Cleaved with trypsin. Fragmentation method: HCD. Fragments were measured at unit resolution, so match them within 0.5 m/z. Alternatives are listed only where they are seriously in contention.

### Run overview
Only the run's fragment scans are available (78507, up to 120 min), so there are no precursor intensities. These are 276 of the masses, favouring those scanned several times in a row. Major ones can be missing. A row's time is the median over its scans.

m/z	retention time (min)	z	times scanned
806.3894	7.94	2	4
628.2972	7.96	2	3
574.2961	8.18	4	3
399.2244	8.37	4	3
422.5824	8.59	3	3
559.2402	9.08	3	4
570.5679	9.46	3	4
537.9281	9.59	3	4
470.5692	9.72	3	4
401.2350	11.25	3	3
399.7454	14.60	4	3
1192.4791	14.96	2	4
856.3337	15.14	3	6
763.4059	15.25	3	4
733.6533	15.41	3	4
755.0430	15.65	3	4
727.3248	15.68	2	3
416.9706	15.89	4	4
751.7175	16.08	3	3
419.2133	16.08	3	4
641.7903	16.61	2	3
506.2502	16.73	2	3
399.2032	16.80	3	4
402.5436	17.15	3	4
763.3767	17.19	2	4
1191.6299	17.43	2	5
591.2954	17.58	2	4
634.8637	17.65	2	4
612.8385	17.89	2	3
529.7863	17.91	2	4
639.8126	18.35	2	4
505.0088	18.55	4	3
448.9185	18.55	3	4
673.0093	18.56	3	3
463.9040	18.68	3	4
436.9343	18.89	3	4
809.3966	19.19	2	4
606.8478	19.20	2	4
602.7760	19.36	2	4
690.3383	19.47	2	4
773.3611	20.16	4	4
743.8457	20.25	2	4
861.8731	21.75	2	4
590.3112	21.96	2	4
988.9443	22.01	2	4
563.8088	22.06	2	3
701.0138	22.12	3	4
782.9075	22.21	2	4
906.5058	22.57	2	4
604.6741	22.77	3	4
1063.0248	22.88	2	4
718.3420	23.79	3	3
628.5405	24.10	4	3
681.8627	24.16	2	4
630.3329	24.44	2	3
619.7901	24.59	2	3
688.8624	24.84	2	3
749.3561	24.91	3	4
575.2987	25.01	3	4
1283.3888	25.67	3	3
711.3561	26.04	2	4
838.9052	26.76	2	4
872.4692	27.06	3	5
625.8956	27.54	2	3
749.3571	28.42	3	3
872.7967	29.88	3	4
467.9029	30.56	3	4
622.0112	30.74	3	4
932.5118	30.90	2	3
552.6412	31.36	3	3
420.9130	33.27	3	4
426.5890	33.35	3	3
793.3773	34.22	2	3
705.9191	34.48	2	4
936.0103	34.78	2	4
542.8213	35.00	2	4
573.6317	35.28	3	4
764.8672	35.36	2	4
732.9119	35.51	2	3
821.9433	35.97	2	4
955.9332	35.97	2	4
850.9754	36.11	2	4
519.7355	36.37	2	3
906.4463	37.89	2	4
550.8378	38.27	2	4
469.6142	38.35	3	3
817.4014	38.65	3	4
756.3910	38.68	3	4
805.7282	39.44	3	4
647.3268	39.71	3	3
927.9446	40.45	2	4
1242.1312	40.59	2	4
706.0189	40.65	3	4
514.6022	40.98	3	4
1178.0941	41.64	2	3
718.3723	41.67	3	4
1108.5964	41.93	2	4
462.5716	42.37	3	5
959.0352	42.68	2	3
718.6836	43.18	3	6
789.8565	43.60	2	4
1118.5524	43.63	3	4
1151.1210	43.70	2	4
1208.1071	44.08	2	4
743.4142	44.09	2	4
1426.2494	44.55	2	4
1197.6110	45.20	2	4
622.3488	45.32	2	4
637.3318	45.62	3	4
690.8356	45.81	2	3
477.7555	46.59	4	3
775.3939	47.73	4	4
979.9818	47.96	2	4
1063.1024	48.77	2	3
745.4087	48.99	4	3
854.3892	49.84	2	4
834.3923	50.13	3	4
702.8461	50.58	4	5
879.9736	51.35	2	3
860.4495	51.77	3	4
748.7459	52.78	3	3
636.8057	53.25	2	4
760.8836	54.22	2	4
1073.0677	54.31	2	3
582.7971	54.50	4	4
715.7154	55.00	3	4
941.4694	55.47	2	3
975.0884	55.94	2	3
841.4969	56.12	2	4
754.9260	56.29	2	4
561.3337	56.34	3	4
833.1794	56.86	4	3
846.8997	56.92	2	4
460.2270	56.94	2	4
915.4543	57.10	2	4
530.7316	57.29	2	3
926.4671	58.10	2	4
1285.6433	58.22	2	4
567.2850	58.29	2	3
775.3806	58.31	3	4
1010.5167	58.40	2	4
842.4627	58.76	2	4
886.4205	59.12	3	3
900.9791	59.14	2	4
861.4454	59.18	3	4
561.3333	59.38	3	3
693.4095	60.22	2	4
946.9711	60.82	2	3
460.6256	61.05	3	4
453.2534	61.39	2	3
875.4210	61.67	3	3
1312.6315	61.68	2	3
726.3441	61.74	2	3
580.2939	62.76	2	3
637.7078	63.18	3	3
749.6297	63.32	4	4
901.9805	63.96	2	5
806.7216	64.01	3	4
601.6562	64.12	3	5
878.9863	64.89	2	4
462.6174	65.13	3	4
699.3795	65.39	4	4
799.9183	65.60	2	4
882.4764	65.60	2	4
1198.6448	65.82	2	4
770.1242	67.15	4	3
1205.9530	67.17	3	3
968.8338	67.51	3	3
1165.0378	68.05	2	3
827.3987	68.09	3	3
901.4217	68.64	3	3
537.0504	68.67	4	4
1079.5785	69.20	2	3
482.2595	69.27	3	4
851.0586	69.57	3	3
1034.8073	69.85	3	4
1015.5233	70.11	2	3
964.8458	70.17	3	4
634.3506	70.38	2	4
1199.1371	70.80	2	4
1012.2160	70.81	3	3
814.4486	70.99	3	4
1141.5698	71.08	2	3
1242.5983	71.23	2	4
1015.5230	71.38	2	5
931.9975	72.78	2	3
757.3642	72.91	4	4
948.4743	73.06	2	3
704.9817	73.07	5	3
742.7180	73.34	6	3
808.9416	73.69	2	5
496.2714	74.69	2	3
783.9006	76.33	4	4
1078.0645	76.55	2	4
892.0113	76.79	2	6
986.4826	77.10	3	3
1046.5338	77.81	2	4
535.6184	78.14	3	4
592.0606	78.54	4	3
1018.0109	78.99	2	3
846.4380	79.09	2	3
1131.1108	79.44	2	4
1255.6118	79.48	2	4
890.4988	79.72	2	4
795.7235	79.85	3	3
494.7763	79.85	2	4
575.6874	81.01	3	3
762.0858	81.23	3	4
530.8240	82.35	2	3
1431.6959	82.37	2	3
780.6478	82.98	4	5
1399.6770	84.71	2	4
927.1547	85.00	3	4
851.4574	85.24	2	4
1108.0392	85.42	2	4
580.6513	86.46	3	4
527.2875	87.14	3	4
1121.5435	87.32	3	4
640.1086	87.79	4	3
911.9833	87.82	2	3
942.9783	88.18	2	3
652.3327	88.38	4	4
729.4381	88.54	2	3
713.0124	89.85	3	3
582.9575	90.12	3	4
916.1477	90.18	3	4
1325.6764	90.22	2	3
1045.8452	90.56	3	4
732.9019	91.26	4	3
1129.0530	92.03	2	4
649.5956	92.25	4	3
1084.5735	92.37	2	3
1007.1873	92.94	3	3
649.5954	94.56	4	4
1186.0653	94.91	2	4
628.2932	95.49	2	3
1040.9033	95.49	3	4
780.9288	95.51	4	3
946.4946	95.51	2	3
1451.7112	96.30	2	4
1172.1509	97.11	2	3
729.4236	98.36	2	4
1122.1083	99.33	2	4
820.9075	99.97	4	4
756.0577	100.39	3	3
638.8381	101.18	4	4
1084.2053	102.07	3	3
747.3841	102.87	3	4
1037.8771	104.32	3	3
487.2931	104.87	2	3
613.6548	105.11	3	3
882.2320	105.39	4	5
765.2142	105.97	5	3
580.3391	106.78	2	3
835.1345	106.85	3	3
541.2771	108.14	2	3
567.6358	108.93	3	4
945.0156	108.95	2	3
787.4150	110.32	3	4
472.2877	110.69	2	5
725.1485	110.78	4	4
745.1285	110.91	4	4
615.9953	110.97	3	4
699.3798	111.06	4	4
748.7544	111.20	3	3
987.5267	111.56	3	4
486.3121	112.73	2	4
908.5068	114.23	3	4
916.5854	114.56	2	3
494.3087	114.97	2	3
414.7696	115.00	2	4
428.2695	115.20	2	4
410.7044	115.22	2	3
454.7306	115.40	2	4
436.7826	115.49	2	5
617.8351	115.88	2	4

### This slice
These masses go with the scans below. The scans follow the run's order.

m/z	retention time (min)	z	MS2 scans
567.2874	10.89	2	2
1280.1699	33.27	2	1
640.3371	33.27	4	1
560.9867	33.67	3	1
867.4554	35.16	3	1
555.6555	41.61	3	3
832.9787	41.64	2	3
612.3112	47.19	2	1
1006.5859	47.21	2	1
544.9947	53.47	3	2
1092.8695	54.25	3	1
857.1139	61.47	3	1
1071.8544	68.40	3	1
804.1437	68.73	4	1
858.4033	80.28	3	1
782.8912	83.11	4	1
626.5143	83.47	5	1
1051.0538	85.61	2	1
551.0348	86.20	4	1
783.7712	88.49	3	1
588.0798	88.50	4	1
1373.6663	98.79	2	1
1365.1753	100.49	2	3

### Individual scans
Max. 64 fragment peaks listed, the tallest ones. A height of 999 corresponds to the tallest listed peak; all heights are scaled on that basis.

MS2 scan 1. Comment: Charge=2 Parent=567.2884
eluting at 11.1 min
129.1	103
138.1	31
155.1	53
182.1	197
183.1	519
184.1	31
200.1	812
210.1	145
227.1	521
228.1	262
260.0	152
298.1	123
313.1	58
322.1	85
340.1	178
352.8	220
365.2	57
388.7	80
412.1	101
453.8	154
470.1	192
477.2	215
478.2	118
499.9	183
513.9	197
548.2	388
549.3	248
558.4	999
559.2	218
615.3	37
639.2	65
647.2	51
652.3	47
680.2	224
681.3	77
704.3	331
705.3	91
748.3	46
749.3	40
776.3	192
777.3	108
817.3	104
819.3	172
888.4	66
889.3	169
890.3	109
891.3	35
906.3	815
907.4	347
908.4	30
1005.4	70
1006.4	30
Ion assignments:
* 200.1 = a(2)
* 210.1 = b(2)-18
* 227.1 = y(2)
* 228.1 = b(2)
* 298.1 = b(3)-17
* 322.1 = y(3)-18
* 340.1 = y(3)
* 352.8 = y(7)^2
* 412.1 = b(4)-18
* 453.8 = y(9)^2
* 470.1 = b(5)-17
* 477.2 = y(4)
* 548.2 = y(5)
* 558.4 = p-18^2
* 639.2 = b(7)-18
* 647.2 = y(6)
* 704.3 = y(7)
* 705.3 = y(7) isotope
* 776.3 = b(8)-18
* 819.3 = y(8)
* 888.4 = y(9)-18
* 889.3 = b(9)-18
* 906.3 = y(9)
* 1005.4 = y(10)
* 1006.4 = y(10) isotope
Matches:
  QVSDGVAHIHA (prob. 99%)

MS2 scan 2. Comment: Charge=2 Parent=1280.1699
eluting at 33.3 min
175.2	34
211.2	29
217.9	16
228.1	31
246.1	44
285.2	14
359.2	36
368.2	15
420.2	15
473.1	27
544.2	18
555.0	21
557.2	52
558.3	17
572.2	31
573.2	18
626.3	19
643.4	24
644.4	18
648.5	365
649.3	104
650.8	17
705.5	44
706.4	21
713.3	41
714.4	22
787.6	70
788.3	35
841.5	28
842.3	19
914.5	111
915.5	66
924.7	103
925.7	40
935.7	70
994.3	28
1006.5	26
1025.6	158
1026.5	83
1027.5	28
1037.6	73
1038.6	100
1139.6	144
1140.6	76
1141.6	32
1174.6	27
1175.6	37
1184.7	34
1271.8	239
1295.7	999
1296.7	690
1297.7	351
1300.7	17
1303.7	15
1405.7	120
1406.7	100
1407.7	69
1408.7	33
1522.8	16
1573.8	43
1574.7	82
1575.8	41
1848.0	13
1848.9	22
Ion assignments:
* 175.2 = y(1)
* 228.1 = b(2)-18
* 246.1 = b(2)
* 359.2 = b(3)
* 420.2 = y(4)
* 473.1 = b(4)
* 557.2 = y(5)
* 558.3 = y(5) isotope
* 572.2 = b(5)
* 626.3 = b(6)-17
* 643.4 = b(6)
* 713.3 = y(7)
* 714.4 = y(7) isotope
* 787.6 = y(15)^2
* 841.5 = y(8)
* 914.5 = b(17)-18^2
* 994.3 = y(19)^2
* 1025.6 = b(10)-17
* 1026.5 = b(10)-17 isotope
* 1037.6 = y(10)
* 1174.6 = y(11)
* 1573.8 = y(15)
Matches:
  NMINVALNN[+0.9840]GTLQHPVKGVHTGSR as its M+1 isotope (prob. 80%)
  NMINVALNNGTLQ[+0.9840]HPVKGVHTGSR as its M+1 isotope (prob. 5%)

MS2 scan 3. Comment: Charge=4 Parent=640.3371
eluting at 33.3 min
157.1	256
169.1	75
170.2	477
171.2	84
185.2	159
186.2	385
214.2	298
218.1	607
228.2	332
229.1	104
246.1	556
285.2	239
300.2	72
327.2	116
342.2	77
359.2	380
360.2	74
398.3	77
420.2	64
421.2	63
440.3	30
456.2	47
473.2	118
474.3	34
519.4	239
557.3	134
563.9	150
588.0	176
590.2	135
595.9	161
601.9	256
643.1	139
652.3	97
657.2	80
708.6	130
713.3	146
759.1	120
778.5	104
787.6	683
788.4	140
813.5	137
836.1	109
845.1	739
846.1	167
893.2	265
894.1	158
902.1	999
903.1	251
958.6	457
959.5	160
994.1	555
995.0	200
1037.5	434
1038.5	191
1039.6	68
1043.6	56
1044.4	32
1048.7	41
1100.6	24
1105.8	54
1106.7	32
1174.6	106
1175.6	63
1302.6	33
Ion assignments:
* 157.1 = y(1)-18
* 218.1 = a(2)
* 228.2 = b(2)-18
* 246.1 = b(2)
* 342.2 = b(3)-17
* 359.2 = b(3)
* 360.2 = b(3) isotope
* 420.2 = y(4)
* 456.2 = b(4)-17
* 473.2 = b(4)
* 474.3 = b(4) isotope
* 519.4 = y(10)^2 or y(15)-18^3
* 557.3 = y(5)
* 563.9 = y(16)^3
* 588.0 = y(11)^2
* 601.9 = y(17)^3
* 643.1 = y(12)-18^2 or b(6)
* 652.3 = y(12)^2
* 708.6 = y(13)^2
* 713.3 = y(7)
* 759.1 = y(14)^2
* 778.5 = y(15)-18^2
* 787.6 = y(15)^2
* 836.1 = y(16)-18^2
* 845.1 = y(16)^2
* 893.2 = y(17)-18^2
* 902.1 = y(17)^2
* 958.6 = y(18)^2
* 994.1 = y(19)^2
* 1037.5 = y(10)
* 1038.5 = y(10) isotope
* 1043.6 = y(20)^2
* 1100.6 = y(21)^2
* 1174.6 = y(11)
* 1175.6 = y(11) isotope
* 1302.6 = y(12)
Matches:
  NMINVALNN[+0.9840]GTLQHPVKGVHTGSR (prob. 90%)

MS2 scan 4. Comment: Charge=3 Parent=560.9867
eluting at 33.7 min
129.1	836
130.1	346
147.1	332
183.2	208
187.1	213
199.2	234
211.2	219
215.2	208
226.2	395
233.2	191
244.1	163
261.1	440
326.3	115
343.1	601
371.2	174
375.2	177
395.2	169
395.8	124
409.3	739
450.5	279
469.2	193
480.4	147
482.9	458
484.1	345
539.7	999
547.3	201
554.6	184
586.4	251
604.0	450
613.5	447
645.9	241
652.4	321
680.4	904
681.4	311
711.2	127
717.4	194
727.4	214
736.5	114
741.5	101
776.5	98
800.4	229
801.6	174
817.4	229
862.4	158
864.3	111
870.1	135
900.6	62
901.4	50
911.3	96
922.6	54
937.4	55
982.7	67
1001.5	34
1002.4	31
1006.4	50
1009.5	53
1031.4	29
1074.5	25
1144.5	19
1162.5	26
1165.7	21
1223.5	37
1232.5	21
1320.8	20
Ion assignments:
* 129.1 = y(1)-18
* 147.1 = y(1)
* 187.1 = a(2)
* 215.2 = b(2)
* 244.1 = y(2)-17
* 261.1 = y(2)
* 343.1 = a(3)
* 371.2 = b(3)
* 409.3 = b(7)^2
* 482.9 = b(8)^2
* 539.7 = b(9)^2
* 604.0 = b(10)^2
* 652.4 = a(6)
* 680.4 = b(6)
* 681.4 = b(6) isotope
* 711.2 = b(12)^2
* 717.4 = y(6)
* 800.4 = b(7)-17
* 817.4 = b(7)
* 864.3 = y(7)
* 1001.5 = y(8)
Matches:
  TIRIPVHM[+15.9949]IETINK (prob. 99%)

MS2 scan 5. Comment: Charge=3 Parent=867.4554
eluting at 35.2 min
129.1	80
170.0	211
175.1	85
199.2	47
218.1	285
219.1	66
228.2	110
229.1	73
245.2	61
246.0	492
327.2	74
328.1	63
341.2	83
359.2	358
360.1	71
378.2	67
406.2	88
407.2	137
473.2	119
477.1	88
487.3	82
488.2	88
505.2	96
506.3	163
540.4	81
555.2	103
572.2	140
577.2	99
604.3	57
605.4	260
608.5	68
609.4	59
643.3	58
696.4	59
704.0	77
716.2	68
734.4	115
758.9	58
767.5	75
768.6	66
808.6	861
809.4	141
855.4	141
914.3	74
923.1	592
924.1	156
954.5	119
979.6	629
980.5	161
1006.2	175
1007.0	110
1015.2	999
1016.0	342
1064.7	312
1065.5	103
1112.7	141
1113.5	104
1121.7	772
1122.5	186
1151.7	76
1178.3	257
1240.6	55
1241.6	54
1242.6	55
Ion assignments:
* 175.1 = y(1)
* 218.1 = a(2)
* 245.2 = y(2)-17
* 246.0 = b(2)
* 341.2 = b(3)-18
* 359.2 = b(3)
* 360.1 = b(3) isotope
* 473.2 = b(4)
* 487.3 = y(13)^3
* 555.2 = b(5)-17
* 572.2 = b(5)
* 643.3 = b(6)
* 696.4 = y(7)-17
* 808.6 = y(15)^2
* 923.1 = y(17)^2
* 979.6 = y(18)^2
* 1006.2 = y(19)-18^2
* 1015.2 = y(19)^2
* 1064.7 = y(20)^2
* 1112.7 = y(21)-18^2
* 1121.7 = y(21)^2
* 1178.3 = y(22)^2
Matches:
  NMINVALNNGTLQHPVK[+43.0058]GVHTGSR (prob. 30%)

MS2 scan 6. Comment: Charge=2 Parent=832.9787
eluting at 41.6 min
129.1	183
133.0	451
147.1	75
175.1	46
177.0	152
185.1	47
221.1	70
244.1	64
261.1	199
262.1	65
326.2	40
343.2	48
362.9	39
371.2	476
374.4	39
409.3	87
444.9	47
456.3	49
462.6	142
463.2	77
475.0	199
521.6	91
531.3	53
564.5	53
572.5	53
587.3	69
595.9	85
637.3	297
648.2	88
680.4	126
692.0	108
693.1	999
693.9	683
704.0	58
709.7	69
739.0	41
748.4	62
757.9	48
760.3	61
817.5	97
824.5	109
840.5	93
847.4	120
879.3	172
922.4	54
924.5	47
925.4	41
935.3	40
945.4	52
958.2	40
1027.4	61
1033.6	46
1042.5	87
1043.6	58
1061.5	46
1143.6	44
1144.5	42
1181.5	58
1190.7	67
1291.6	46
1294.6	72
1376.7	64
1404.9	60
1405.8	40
Compared with scan 4, this peptide measures about 16.00 Da lighter. Recurring here: that scan's b(3), b(6), b(7), b(7)^2, y(1) and y(2). Shifted by that mass, divided by the ion's charge: scan 4's b(8)^2 to 475.0, b(10)^2 to 595.9.
Ion assignments:
* 129.1 = y(1)-18
* 147.1 = y(1)
* 244.1 = y(2)-17
* 261.1 = y(2)
* 343.2 = a(3)
* 371.2 = b(3)
* 409.3 = b(7)^2
* 456.3 = a(4)
* 475.0 = b(8)^2
* 564.5 = b(5)-17
* 595.9 = b(10)^2
* 648.2 = y(11)^2
* 680.4 = b(6)
* 817.5 = b(7)
* 1033.6 = a(9)
* 1061.5 = b(9)
* 1181.5 = y(10)
* 1190.7 = b(10)
* 1291.6 = b(11)
* 1294.6 = y(11)
* 1404.9 = b(12)
* 1405.8 = b(12) isotope
Matches:
  TIRIPVHMIETINK (prob. 99%)

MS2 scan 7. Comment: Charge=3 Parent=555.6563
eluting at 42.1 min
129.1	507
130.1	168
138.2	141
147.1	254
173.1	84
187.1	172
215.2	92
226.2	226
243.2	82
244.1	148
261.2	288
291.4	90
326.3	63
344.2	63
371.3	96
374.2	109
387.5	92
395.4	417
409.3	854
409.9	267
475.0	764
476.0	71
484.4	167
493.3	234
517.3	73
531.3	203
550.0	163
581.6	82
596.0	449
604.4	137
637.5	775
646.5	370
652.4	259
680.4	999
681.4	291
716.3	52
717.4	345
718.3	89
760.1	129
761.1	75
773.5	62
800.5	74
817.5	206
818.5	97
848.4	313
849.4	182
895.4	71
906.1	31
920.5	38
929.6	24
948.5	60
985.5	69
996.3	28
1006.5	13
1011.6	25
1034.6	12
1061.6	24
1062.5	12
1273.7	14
Same neutral mass as scan 6, in a different charge state. Recurring here: scan 6's b(6), b(7), b(7)^2, b(8)^2, b(9), b(10)^2, y(1) and y(2).
Ion assignments:
* 129.1 = y(1)-18
* 147.1 = y(1)
* 187.1 = a(2)
* 215.2 = b(2)
* 243.2 = y(2)-18 or b(4)^2
* 244.1 = y(2)-17
* 261.2 = y(2)
* 291.4 = b(5)^2
* 371.3 = b(3)
* 374.2 = y(3)
* 409.3 = b(7)^2
* 475.0 = b(8)^2
* 493.3 = y(8)^2
* 531.3 = b(9)^2
* 596.0 = b(10)^2
* 604.4 = y(5)
* 637.5 = b(11)-18^2
* 646.5 = b(11)^2
* 652.4 = a(6)
* 680.4 = b(6)
* 681.4 = b(6) isotope
* 717.4 = y(6)
* 718.3 = y(6) isotope
* 760.1 = b(13)^2
* 773.5 = y(13)-18^2
* 800.5 = b(7)-17
* 817.5 = b(7)
* 818.5 = b(7) isotope
* 848.4 = y(7)
* 849.4 = y(7) isotope
* 948.5 = b(8)
* 985.5 = y(8)
* 1061.6 = b(9)
* 1062.5 = b(9) isotope
* 1273.7 = b(11)-18
Matches:
  TIRIPVHMIETINK (prob. 99%)

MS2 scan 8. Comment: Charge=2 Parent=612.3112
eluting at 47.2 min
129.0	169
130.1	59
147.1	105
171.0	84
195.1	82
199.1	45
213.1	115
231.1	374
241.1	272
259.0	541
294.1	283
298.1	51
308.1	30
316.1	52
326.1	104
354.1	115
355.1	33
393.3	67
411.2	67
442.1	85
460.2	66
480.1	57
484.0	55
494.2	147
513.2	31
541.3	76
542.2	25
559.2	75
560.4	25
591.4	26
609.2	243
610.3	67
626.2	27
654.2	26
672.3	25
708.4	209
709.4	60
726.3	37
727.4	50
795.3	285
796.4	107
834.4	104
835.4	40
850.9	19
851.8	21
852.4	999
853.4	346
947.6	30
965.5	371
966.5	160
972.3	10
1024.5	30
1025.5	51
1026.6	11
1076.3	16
Ion assignments:
* 129.0 = y(1)-18
* 147.1 = y(1)
* 231.1 = a(2)
* 241.1 = b(2)-18
* 259.0 = b(2)
* 294.1 = y(2)
* 354.1 = b(3)-18
* 355.1 = b(3)-18 isotope
* 393.3 = y(3)
* 411.2 = b(4)-18
* 494.2 = y(4)
* 591.4 = y(5)-18
* 609.2 = y(5)
* 610.3 = y(5) isotope
* 708.4 = y(6)
* 709.4 = y(6) isotope
* 795.3 = y(7)
* 796.4 = y(7) isotope
* 834.4 = y(8)-18
* 852.4 = y(8)
* 853.4 = y(8) isotope
* 947.6 = y(9)-18
* 965.5 = y(9)
* 966.5 = y(9) isotope
Matches:
  EEIGSVDTVFK (prob. 99%)

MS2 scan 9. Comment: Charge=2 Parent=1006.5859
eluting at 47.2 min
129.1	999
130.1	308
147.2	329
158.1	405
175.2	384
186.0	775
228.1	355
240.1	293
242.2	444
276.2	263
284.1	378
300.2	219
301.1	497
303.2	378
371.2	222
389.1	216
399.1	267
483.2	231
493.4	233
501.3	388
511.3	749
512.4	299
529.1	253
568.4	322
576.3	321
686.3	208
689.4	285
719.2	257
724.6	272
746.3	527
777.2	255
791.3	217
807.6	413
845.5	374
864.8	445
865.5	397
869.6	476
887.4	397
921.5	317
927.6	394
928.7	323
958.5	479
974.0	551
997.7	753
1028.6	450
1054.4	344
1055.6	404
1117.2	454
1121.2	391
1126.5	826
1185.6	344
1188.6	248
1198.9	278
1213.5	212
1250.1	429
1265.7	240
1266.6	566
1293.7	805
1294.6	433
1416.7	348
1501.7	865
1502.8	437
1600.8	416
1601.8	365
Ion assignments:
* 129.1 = y(1)-18
* 147.2 = y(1)
* 284.1 = b(3)
* 483.2 = a(5)
* 493.4 = b(5)-18
* 511.3 = b(5)
* 512.4 = b(5) isotope
* 568.4 = b(6)
* 576.3 = y(5)
* 689.4 = y(6)
* 719.2 = b(14)^2
* 746.3 = y(7)
* 845.5 = y(8)
* 921.5 = y(17)^2
* 958.5 = y(9)
* 997.7 = p-18^2
* 1054.4 = b(10)
* 1266.6 = b(12)
* 1501.7 = y(14)
* 1502.8 = y(14) isotope
* 1600.8 = y(15)
* 1601.8 = y(15) isotope
Matches:
  GIIKVGEEVEIVGIKETAK (prob. 99%)

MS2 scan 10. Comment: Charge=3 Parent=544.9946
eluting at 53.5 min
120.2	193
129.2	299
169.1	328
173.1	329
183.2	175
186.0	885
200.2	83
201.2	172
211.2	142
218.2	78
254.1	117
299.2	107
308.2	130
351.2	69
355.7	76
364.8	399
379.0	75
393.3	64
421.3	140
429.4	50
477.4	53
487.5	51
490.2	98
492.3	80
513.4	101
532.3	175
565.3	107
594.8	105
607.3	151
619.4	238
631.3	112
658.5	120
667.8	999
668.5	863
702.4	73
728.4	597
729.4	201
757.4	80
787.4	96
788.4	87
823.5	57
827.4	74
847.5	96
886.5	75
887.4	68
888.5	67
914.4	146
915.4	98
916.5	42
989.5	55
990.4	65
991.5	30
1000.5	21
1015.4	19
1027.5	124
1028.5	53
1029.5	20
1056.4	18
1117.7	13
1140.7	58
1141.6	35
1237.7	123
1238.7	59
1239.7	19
Ion assignments:
* 129.2 = y(1)-18
* 169.1 = b(2)-17
* 186.0 = b(2)
* 200.2 = y(2)-18
* 201.2 = y(2)-17
* 218.2 = y(2)
* 299.2 = b(3)
* 364.8 = y(7)^2
* 532.3 = y(5)
* 619.4 = y(12)^2
* 631.3 = y(6)
* 667.8 = y(13)^2
* 702.4 = b(7)-17
* 728.4 = y(7)
* 729.4 = y(7) isotope
* 827.4 = y(8)
* 914.4 = y(9)
* 915.4 = y(9) isotope
* 1027.5 = y(10)
* 1028.5 = y(10) isotope
* 1140.7 = y(11)
* 1237.7 = y(12)
* 1238.7 = y(12) isotope
Matches:
  ANLPPLLSVPVGEKAK (prob. 99%)

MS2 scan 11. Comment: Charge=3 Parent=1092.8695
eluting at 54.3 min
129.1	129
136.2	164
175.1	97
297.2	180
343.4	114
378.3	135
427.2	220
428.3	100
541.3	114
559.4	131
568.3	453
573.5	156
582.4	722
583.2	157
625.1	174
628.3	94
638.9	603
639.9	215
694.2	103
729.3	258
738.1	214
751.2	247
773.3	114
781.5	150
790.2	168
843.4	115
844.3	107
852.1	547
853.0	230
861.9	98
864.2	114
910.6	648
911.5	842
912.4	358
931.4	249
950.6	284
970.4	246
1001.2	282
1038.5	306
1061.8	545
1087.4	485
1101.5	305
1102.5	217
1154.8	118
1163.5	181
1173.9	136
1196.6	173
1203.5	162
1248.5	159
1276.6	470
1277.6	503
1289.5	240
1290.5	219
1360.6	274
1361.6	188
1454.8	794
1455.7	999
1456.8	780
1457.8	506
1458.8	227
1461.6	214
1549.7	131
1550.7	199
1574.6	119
Ion assignments:
* 129.1 = y(1)-18
* 378.3 = y(4)
* 541.3 = y(5)
* 568.3 = b(15)^3
* 582.4 = b(10)^2
* 628.3 = y(6)
* 638.9 = b(11)^2
* 729.3 = y(7)
* 738.1 = b(13)^2
* 751.2 = y(22)^3
* 844.3 = y(8)
* 852.1 = b(15)^2
* 931.4 = y(9)
* 1001.2 = y(20)^2
* 1038.5 = b(19)^2
* 1101.5 = y(11)
* 1102.5 = y(11) isotope
* 1154.8 = y(23)^2
* 1163.5 = b(10)
* 1173.9 = b(22)^2
* 1203.5 = y(24)-17^2 or y(24)-18^2
* 1276.6 = b(11)
* 1289.5 = y(13)
* 1290.5 = y(13) isotope
* 1360.6 = y(14)
* 1361.6 = y(14) isotope
* 1461.6 = y(15)
* 1574.6 = y(16)
Matches:
  EQIRQAQDGHLPTLDLTASTGISDTSYSGSK (prob. 99%)

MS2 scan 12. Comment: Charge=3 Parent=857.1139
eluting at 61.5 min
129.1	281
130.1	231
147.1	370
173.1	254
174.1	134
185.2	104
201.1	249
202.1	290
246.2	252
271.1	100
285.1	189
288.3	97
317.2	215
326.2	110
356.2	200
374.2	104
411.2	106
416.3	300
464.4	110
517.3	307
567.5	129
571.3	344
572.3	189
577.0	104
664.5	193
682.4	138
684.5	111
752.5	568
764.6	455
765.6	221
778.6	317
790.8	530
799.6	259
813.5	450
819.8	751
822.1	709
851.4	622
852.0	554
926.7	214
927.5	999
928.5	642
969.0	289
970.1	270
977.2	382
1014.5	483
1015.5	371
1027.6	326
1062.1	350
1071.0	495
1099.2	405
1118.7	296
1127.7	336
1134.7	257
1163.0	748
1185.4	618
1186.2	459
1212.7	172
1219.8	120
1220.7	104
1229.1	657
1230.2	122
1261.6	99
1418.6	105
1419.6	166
Ion assignments:
* 129.1 = y(1)-18
* 147.1 = y(1)
* 173.1 = a(2)
* 201.1 = b(2)
* 246.2 = y(2)
* 317.2 = y(3)
* 356.2 = b(4)-17
* 464.4 = y(9)^2
* 517.3 = y(5)
* 764.6 = y(14)^2
* 778.6 = b(14)^2
* 790.8 = y(22)^3
* 819.8 = y(23)^3
* 822.1 = b(15)^2
* 851.4 = p-18^3
* 927.5 = y(9)
* 928.5 = y(9) isotope
* 1014.5 = y(10)
* 1015.5 = y(10) isotope
* 1099.2 = y(20)^2
* 1127.7 = y(21)^2
* 1163.0 = b(22)^2
* 1185.4 = y(22)^2
* 1219.8 = y(23)-18^2
* 1229.1 = y(23)^2
* 1418.6 = b(13)
Matches:
  ISN[+0.9840]GEGVERVFQTHSPVVDSIAVK (prob. 90%)

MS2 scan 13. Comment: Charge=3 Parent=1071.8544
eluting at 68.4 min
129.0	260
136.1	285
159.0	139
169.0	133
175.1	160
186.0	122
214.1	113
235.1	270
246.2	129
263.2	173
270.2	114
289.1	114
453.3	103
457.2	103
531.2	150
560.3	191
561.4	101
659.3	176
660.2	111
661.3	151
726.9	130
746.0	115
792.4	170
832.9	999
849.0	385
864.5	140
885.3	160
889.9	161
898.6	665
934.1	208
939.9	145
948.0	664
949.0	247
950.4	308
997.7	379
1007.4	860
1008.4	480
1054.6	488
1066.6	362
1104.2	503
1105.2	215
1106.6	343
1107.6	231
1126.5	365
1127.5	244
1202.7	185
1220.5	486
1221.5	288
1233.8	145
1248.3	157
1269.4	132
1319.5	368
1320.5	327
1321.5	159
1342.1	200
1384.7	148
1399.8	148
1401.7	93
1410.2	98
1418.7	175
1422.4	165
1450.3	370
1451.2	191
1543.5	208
Ion assignments:
* 136.1 = Imm-Y
* 159.0 = Imm-W
* 175.1 = y(1)
* 214.1 = y(2)-18
* 289.1 = y(3)
* 531.2 = b(4)
* 659.3 = b(5)
* 661.3 = y(6)
* 792.4 = y(7)
* 849.0 = b(14)^2
* 889.9 = b(15)-17^2 or b(15)-18^2
* 898.6 = b(15)^2
* 948.0 = b(16)^2
* 950.4 = y(9)
* 997.7 = b(17)^2
* 1007.4 = y(10)
* 1008.4 = y(10) isotope
* 1054.6 = b(18)^2
* 1104.2 = b(19)^2
* 1106.6 = y(11)
* 1107.6 = y(11) isotope
* 1202.7 = b(22)-18^2
* 1220.5 = y(12)
* 1221.5 = y(12) isotope
* 1319.5 = y(13)
* 1320.5 = y(13) isotope
* 1342.1 = y(25)^2
* 1399.8 = y(26)^2
* 1418.7 = y(14)
* 1450.3 = y(27)^2
* 1543.5 = y(28)^2
Matches:
  KWTDQSGQDRYTTEVVVNVGGTMQMLGGR (prob. 99%)

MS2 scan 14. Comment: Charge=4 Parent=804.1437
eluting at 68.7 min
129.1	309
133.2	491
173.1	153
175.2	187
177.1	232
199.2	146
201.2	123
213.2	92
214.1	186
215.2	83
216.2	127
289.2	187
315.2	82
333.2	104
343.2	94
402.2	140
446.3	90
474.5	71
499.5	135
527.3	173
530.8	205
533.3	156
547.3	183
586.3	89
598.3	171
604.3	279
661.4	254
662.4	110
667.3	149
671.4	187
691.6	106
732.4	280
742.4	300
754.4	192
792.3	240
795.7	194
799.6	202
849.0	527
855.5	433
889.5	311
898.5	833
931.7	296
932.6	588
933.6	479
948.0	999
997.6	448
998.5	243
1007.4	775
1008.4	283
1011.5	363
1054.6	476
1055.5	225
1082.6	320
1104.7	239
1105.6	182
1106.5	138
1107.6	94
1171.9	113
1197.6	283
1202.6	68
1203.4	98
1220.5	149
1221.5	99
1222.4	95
The same neutral mass as scan 13, in a different charge state and at about the same time. Recurring here: that scan's b(17)^2, b(18)^2, y(1), y(3), y(6), y(7), y(10) and y(12).
Ion assignments:
* 175.2 = y(1)
* 214.1 = y(2)-18
* 289.2 = y(3)
* 315.2 = b(2)
* 402.2 = y(4)
* 533.3 = y(5)
* 661.4 = y(6)
* 662.4 = y(6) isotope
* 792.3 = y(7)
* 849.0 = b(14)^2
* 889.5 = b(15)-18^2 or y(25)-18^3
* 898.5 = b(15)^2
* 948.0 = b(16)^2
* 997.6 = b(17)^2
* 1007.4 = y(10)
* 1008.4 = y(10) isotope
* 1054.6 = b(18)^2
* 1220.5 = y(12)
* 1221.5 = y(12) isotope
Matches:
  KWTDQSGQDRYTTEVVVNVGGTMQMLGGR (prob. 99%)

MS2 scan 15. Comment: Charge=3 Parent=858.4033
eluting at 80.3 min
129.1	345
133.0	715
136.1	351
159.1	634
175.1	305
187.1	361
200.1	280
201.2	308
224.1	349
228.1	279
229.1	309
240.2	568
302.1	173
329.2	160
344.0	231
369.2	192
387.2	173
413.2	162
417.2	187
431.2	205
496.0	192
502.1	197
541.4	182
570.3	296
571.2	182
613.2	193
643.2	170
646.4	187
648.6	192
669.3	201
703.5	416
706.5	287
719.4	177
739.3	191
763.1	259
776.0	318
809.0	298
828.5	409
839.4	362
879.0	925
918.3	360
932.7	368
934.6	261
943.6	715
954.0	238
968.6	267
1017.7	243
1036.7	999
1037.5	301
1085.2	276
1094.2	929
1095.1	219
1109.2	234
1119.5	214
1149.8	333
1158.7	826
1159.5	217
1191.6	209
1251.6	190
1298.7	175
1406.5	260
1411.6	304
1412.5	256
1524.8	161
Ion assignments:
* 136.1 = Imm-Y
* 175.1 = y(1)
* 369.2 = b(4)-18
* 387.2 = b(4)
* 502.1 = b(5)
* 541.4 = y(9)^2
* 570.3 = y(4)
* 648.6 = y(11)^2
* 669.3 = y(5)
* 706.5 = y(12)^2
* 763.1 = y(13)^2
* 828.5 = y(14)^2
* 839.4 = y(7)
* 879.0 = y(15)^2
* 918.3 = b(8)
* 934.6 = y(16)-18^2
* 943.6 = y(16)^2
* 1036.7 = y(17)^2
* 1094.2 = y(18)^2
* 1149.8 = b(20)^2
* 1158.7 = y(19)^2
* 1251.6 = y(21)^2
* 1411.6 = y(12)
* 1412.5 = y(12) isotope
* 1524.8 = y(13)
Matches:
  ASVEDWETMIDTNNKGLVYMTR (prob. 99%)

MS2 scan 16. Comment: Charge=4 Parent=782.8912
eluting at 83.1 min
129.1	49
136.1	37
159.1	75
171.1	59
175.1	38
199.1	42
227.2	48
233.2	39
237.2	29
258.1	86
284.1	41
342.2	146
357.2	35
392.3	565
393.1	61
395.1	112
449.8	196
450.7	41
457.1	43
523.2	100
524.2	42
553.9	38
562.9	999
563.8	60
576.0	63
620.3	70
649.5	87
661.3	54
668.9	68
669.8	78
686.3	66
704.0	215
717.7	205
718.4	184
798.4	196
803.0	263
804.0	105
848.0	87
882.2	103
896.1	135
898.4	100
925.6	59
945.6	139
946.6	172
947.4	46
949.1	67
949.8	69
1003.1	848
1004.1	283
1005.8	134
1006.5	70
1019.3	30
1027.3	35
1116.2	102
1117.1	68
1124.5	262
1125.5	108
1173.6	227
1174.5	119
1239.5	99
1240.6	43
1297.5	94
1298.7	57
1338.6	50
Ion assignments: nothing assigned
Matches: unknown

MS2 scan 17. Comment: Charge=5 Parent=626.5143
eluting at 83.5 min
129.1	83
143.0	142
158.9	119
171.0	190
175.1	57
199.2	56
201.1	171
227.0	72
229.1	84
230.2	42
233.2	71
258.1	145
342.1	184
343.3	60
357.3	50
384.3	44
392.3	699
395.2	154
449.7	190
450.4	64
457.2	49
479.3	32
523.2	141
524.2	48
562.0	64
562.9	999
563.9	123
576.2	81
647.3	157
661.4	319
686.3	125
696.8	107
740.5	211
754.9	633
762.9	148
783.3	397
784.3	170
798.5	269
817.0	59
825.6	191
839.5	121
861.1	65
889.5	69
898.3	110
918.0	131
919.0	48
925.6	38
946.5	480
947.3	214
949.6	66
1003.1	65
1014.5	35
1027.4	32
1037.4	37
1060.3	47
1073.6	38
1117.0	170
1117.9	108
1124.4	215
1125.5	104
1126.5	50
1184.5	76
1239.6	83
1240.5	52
Ion assignments:
* 143.0 = a(2)
* 158.9 = Imm-W
* 171.0 = b(2)
* 175.1 = y(1)
* 392.3 = y(6)^2
* 395.2 = y(3)
* 449.7 = y(7)^2
* 523.2 = y(4)
* 524.2 = y(4) isotope
* 562.9 = y(9)^2
* 576.2 = b(10)^2
* 686.3 = y(5)
* 762.9 = y(12)^2
* 783.3 = y(6)
* 784.3 = y(6) isotope
* 798.5 = y(13)^2
* 839.5 = y(20)^3 or y(14)-17^2
* 898.3 = y(7)
* 1003.1 = b(17)^2
* 1027.4 = y(8)
* 1124.4 = y(9)
* 1125.5 = y(9) isotope
* 1239.6 = y(10)
* 1240.5 = y(10) isotope
Matches:
  IGLAEEIRHMFHVAWVDPEDPYKGYK[+27.9949] (prob. 55%)
  IGLAEEIRHMFHVAWVDPEDPYK[+27.9949]GYK (prob. 10%)
The site of the modification is ambiguous.

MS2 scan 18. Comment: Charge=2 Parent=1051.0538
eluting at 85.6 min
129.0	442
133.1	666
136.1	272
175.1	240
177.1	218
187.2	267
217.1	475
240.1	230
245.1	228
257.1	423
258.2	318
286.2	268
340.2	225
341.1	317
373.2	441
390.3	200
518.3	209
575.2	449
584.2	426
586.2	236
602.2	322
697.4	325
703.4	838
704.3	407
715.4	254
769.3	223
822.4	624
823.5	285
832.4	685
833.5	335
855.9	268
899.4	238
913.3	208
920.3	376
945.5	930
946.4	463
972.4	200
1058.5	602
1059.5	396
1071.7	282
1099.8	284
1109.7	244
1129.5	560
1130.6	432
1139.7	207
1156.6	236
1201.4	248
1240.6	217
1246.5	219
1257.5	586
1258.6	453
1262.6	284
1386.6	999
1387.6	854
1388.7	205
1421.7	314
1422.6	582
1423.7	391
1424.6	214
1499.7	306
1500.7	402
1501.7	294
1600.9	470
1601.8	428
Ion assignments:
* 217.1 = a(2)
* 245.1 = b(2)
* 373.2 = b(3)
* 518.3 = y(4)
* 575.2 = y(5)
* 584.2 = b(5)-18
* 602.2 = b(5)
* 697.4 = b(6)-18
* 703.4 = y(6)
* 704.3 = y(6) isotope
* 715.4 = b(6)
* 832.4 = y(7)
* 833.5 = y(7) isotope
* 855.9 = y(15)-18^2
* 945.5 = y(8)
* 946.4 = y(8) isotope
* 972.4 = b(8)
* 1058.5 = y(9)
* 1059.5 = y(9) isotope
* 1129.5 = y(10)
* 1130.6 = y(10) isotope
* 1156.6 = b(10)
* 1240.6 = y(11)-17
* 1257.5 = y(11)
* 1258.6 = y(11) isotope
* 1386.6 = y(12)
* 1387.6 = y(12) isotope
* 1499.7 = y(13)
* 1600.9 = y(14)
* 1601.8 = y(14) isotope
Matches:
  MLQQTIEQALLEQGRITE (prob. 99%)

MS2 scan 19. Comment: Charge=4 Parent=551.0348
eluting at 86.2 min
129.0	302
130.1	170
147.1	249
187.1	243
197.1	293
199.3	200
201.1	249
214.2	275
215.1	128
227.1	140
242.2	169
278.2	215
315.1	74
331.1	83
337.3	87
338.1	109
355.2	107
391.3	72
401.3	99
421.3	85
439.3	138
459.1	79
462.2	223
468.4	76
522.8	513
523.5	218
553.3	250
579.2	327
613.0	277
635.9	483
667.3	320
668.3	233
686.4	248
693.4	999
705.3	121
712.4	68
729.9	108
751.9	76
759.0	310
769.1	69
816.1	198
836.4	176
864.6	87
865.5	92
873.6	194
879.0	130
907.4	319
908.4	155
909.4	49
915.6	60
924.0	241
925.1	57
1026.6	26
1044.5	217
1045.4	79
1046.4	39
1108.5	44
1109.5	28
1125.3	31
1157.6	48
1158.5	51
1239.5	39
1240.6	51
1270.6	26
Ion assignments:
* 129.0 = y(1)-18
* 147.1 = y(1)
* 214.2 = a(2)
* 242.2 = b(2)
* 278.2 = y(2)
* 337.3 = b(3)-18
* 338.1 = b(3)-17
* 355.2 = b(3)
* 391.3 = y(3)
* 439.3 = b(4)-17
* 462.2 = y(4)
* 522.8 = b(9)^2 or y(9)^2
* 553.3 = b(5)-18
* 579.2 = y(10)^2 or b(10)^2
* 635.9 = y(11)^2
* 667.3 = b(6)-18
* 693.4 = y(12)^2
* 705.3 = y(6)
* 759.0 = y(13)^2
* 816.1 = y(14)^2
* 836.4 = y(7)
* 864.6 = y(15)-18^2
* 873.6 = y(15)^2
* 907.4 = y(8)
* 908.4 = y(8) isotope
* 924.0 = y(16)^2
* 1044.5 = y(9) or b(9)
* 1270.6 = y(11)
Matches:
  QLLTDNMDILHAMKDALMK (prob. 99%)

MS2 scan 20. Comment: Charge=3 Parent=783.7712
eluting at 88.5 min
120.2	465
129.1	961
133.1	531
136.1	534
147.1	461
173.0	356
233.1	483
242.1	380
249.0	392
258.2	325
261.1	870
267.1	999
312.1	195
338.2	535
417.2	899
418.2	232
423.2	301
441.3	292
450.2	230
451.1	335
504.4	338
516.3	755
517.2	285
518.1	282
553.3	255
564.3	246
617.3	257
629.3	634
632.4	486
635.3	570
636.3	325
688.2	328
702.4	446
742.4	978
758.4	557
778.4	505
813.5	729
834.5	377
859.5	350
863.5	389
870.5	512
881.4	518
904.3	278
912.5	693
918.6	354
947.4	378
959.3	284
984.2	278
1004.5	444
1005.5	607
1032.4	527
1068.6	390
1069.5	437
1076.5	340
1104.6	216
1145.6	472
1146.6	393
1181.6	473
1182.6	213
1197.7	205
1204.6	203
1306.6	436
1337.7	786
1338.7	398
Ion assignments:
* 120.2 = Imm-F
* 129.1 = y(1)-18
* 136.1 = Imm-Y
* 147.1 = y(1)
* 242.1 = a(2)
* 504.4 = b(4)
* 564.3 = b(10)-18^2
* 632.4 = y(5)
* 758.4 = b(13)^2
* 834.5 = y(7)
* 859.5 = b(15)^2
* 904.3 = b(8)
* 947.4 = y(8)
* 1005.5 = y(17)^2
* 1032.4 = b(9)
* 1076.5 = y(9)
* 1145.6 = b(10)
* 1146.6 = b(10) isotope
* 1204.6 = y(10)
Matches:
  LRAYALSEQLKEIMAPLFQK (prob. 99%)

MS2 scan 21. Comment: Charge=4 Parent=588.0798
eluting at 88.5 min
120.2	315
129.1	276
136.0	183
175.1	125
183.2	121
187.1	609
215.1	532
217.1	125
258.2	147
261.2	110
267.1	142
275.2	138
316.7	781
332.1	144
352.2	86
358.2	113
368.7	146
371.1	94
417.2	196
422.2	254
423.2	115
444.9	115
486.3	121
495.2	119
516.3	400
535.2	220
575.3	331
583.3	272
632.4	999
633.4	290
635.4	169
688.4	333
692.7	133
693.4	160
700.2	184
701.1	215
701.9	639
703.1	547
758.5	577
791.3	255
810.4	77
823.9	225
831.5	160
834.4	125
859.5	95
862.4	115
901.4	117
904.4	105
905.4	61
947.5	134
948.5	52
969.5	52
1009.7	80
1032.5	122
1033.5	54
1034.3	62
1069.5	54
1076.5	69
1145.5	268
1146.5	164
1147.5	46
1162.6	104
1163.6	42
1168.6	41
The same neutral mass as scan 20, in a different charge state and at about the same time. Recurring here: that scan's b(9), b(10), b(13)^2, b(15)^2, y(5), y(7), y(8) and y(9).
Ion assignments:
* 120.2 = Imm-F
* 136.0 = Imm-Y
* 275.2 = y(2)
* 316.7 = y(5)^2
* 352.2 = y(6)^2
* 422.2 = y(3)
* 486.3 = b(4)-18
* 535.2 = y(4)
* 575.3 = b(5)
* 632.4 = y(5)
* 633.4 = y(5) isotope
* 688.4 = b(6)
* 692.7 = b(18)^3 or b(12)-18^2
* 701.9 = b(12)^2
* 758.5 = b(13)^2
* 823.9 = b(14)^2
* 831.5 = y(14)^2
* 834.4 = y(7)
* 859.5 = b(15)^2
* 904.4 = b(8)
* 905.4 = b(8) isotope
* 947.5 = y(8)
* 948.5 = y(8) isotope
* 1032.5 = b(9)
* 1033.5 = b(9) isotope
* 1076.5 = y(9)
* 1145.5 = b(10)
* 1146.5 = b(10) isotope
Matches:
  LRAYALSEQLKEIMAPLFQK (prob. 99%)

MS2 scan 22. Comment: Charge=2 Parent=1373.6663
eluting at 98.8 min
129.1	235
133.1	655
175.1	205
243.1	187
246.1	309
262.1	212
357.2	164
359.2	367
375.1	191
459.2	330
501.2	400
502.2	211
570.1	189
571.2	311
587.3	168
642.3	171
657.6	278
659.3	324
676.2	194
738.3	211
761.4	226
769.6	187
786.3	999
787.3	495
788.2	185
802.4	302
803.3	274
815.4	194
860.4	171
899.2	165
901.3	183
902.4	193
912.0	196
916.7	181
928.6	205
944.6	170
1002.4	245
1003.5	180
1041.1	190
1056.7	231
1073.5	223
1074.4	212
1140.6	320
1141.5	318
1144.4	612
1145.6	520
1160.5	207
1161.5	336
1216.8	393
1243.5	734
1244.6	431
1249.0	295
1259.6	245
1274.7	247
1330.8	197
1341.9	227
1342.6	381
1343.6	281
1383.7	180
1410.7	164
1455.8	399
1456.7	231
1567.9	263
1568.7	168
Ion assignments:
* 175.1 = y(1)
* 246.1 = b(2)
* 359.2 = b(3)
* 501.2 = y(4)
* 570.1 = b(6)-18
* 571.2 = b(6)-17
* 642.3 = b(7)-17
* 659.3 = b(7)
* 786.3 = y(7)
* 787.3 = y(7) isotope
* 901.3 = y(8)
* 1002.4 = y(9)
* 1003.5 = y(9) isotope
* 1073.5 = y(10)
* 1144.4 = y(11)
* 1145.6 = y(11) isotope
* 1160.5 = b(12)-18
* 1243.5 = y(12)
* 1244.6 = y(12) isotope
* 1342.6 = y(13)
* 1343.6 = y(13) isotope
* 1455.8 = y(14)
* 1456.7 = y(14) isotope
Matches:
  NMITGAAQ[+0.9840]M[+15.9949]DGAILVVAATDGPMPQTR (prob. 90%)
  NMITGAAQM[+15.9949]DGAILVVAATDGPMPQTR as its M+1 isotope (prob. 5%)

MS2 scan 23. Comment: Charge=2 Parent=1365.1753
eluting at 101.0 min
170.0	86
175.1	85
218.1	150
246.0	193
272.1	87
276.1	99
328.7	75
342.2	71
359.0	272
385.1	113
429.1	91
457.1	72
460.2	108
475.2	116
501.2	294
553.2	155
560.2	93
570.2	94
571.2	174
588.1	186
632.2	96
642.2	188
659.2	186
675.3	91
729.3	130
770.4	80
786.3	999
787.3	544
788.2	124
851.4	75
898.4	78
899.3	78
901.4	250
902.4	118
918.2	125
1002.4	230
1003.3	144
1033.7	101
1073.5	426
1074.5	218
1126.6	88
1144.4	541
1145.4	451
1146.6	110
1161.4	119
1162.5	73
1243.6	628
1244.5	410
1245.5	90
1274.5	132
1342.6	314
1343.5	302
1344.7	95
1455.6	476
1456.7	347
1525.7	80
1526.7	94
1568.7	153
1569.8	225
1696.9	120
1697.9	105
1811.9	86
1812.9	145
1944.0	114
Compared with scan 22, the neutral mass is about 16.98 Da lighter. Shared peaks include scan 22's y(4), y(7), y(9), y(10), y(11), y(12), y(13) and y(14).
Ion assignments:
* 175.1 = y(1)
* 218.1 = a(2)
* 246.0 = b(2)
* 276.1 = y(2)
* 342.2 = b(3)-17
* 359.0 = b(3)
* 460.2 = b(4)
* 501.2 = y(4)
* 560.2 = a(6)
* 570.2 = b(6)-18
* 571.2 = b(6)-17
* 588.1 = b(6)
* 632.2 = y(5)
* 642.2 = b(7)-17
* 659.2 = b(7)
* 729.3 = y(6)
* 770.4 = b(8)-17
* 786.3 = y(7)
* 901.4 = y(8) or b(9)-17
* 918.2 = b(9)
* 1002.4 = y(9)
* 1003.3 = y(9) isotope
* 1073.5 = y(10)
* 1074.5 = y(10) isotope
* 1126.6 = y(23)-18^2 or y(11)-18
* 1144.4 = y(11)
* 1145.4 = y(11) isotope
* 1161.4 = b(12)
* 1162.5 = b(12) isotope
* 1243.6 = y(12)
* 1244.5 = y(12) isotope
* 1274.5 = b(13)
* 1342.6 = y(13)
* 1343.5 = y(13) isotope
* 1455.6 = y(14)
* 1456.7 = y(14) isotope
* 1568.7 = y(15)
* 1696.9 = y(17)
* 1697.9 = y(17) isotope
* 1811.9 = y(18)
* 1944.0 = b(20)
Matches:
  NMITGAAQMDGAILVVAATDGPMPQTR (prob. 99%)

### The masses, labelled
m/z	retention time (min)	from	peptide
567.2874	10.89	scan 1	QVSDGVAHIHA
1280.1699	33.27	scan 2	NMINVALNN[+0.9840]GTLQHPVKGVHTGSR as its M+1 isotope (uncertain)
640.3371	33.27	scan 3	NMINVALNN[+0.9840]GTLQHPVKGVHTGSR
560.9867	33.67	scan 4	TIRIPVHM[+15.9949]IETINK
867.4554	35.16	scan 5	NMINVALNNGTLQHPVK[+43.0058]GVHTGSR (only a guess)
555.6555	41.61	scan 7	TIRIPVHMIETINK
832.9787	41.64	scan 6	TIRIPVHMIETINK
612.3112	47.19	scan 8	EEIGSVDTVFK
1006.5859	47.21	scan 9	GIIKVGEEVEIVGIKETAK
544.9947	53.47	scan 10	ANLPPLLSVPVGEKAK
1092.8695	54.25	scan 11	EQIRQAQDGHLPTLDLTASTGISDTSYSGSK
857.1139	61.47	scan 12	ISN[+0.9840]GEGVERVFQTHSPVVDSIAVK
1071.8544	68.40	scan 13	KWTDQSGQDRYTTEVVVNVGGTMQMLGGR
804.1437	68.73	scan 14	KWTDQSGQDRYTTEVVVNVGGTMQMLGGR
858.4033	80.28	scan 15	ASVEDWETMIDTNNKGLVYMTR
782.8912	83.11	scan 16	not assigned
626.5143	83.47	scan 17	IGLAEEIRHMFHVAWVDPEDPYKGYK[+27.9949] (uncertain)
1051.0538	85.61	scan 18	MLQQTIEQALLEQGRITE
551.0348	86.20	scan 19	QLLTDNMDILHAMKDALMK
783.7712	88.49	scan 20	LRAYALSEQLKEIMAPLFQK
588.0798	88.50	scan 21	LRAYALSEQLKEIMAPLFQK
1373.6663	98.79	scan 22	NMITGAAQ[+0.9840]M[+15.9949]DGAILVVAATDGPMPQTR (modification uncertain)
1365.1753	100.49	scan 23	NMITGAAQMDGAILVVAATDGPMPQTR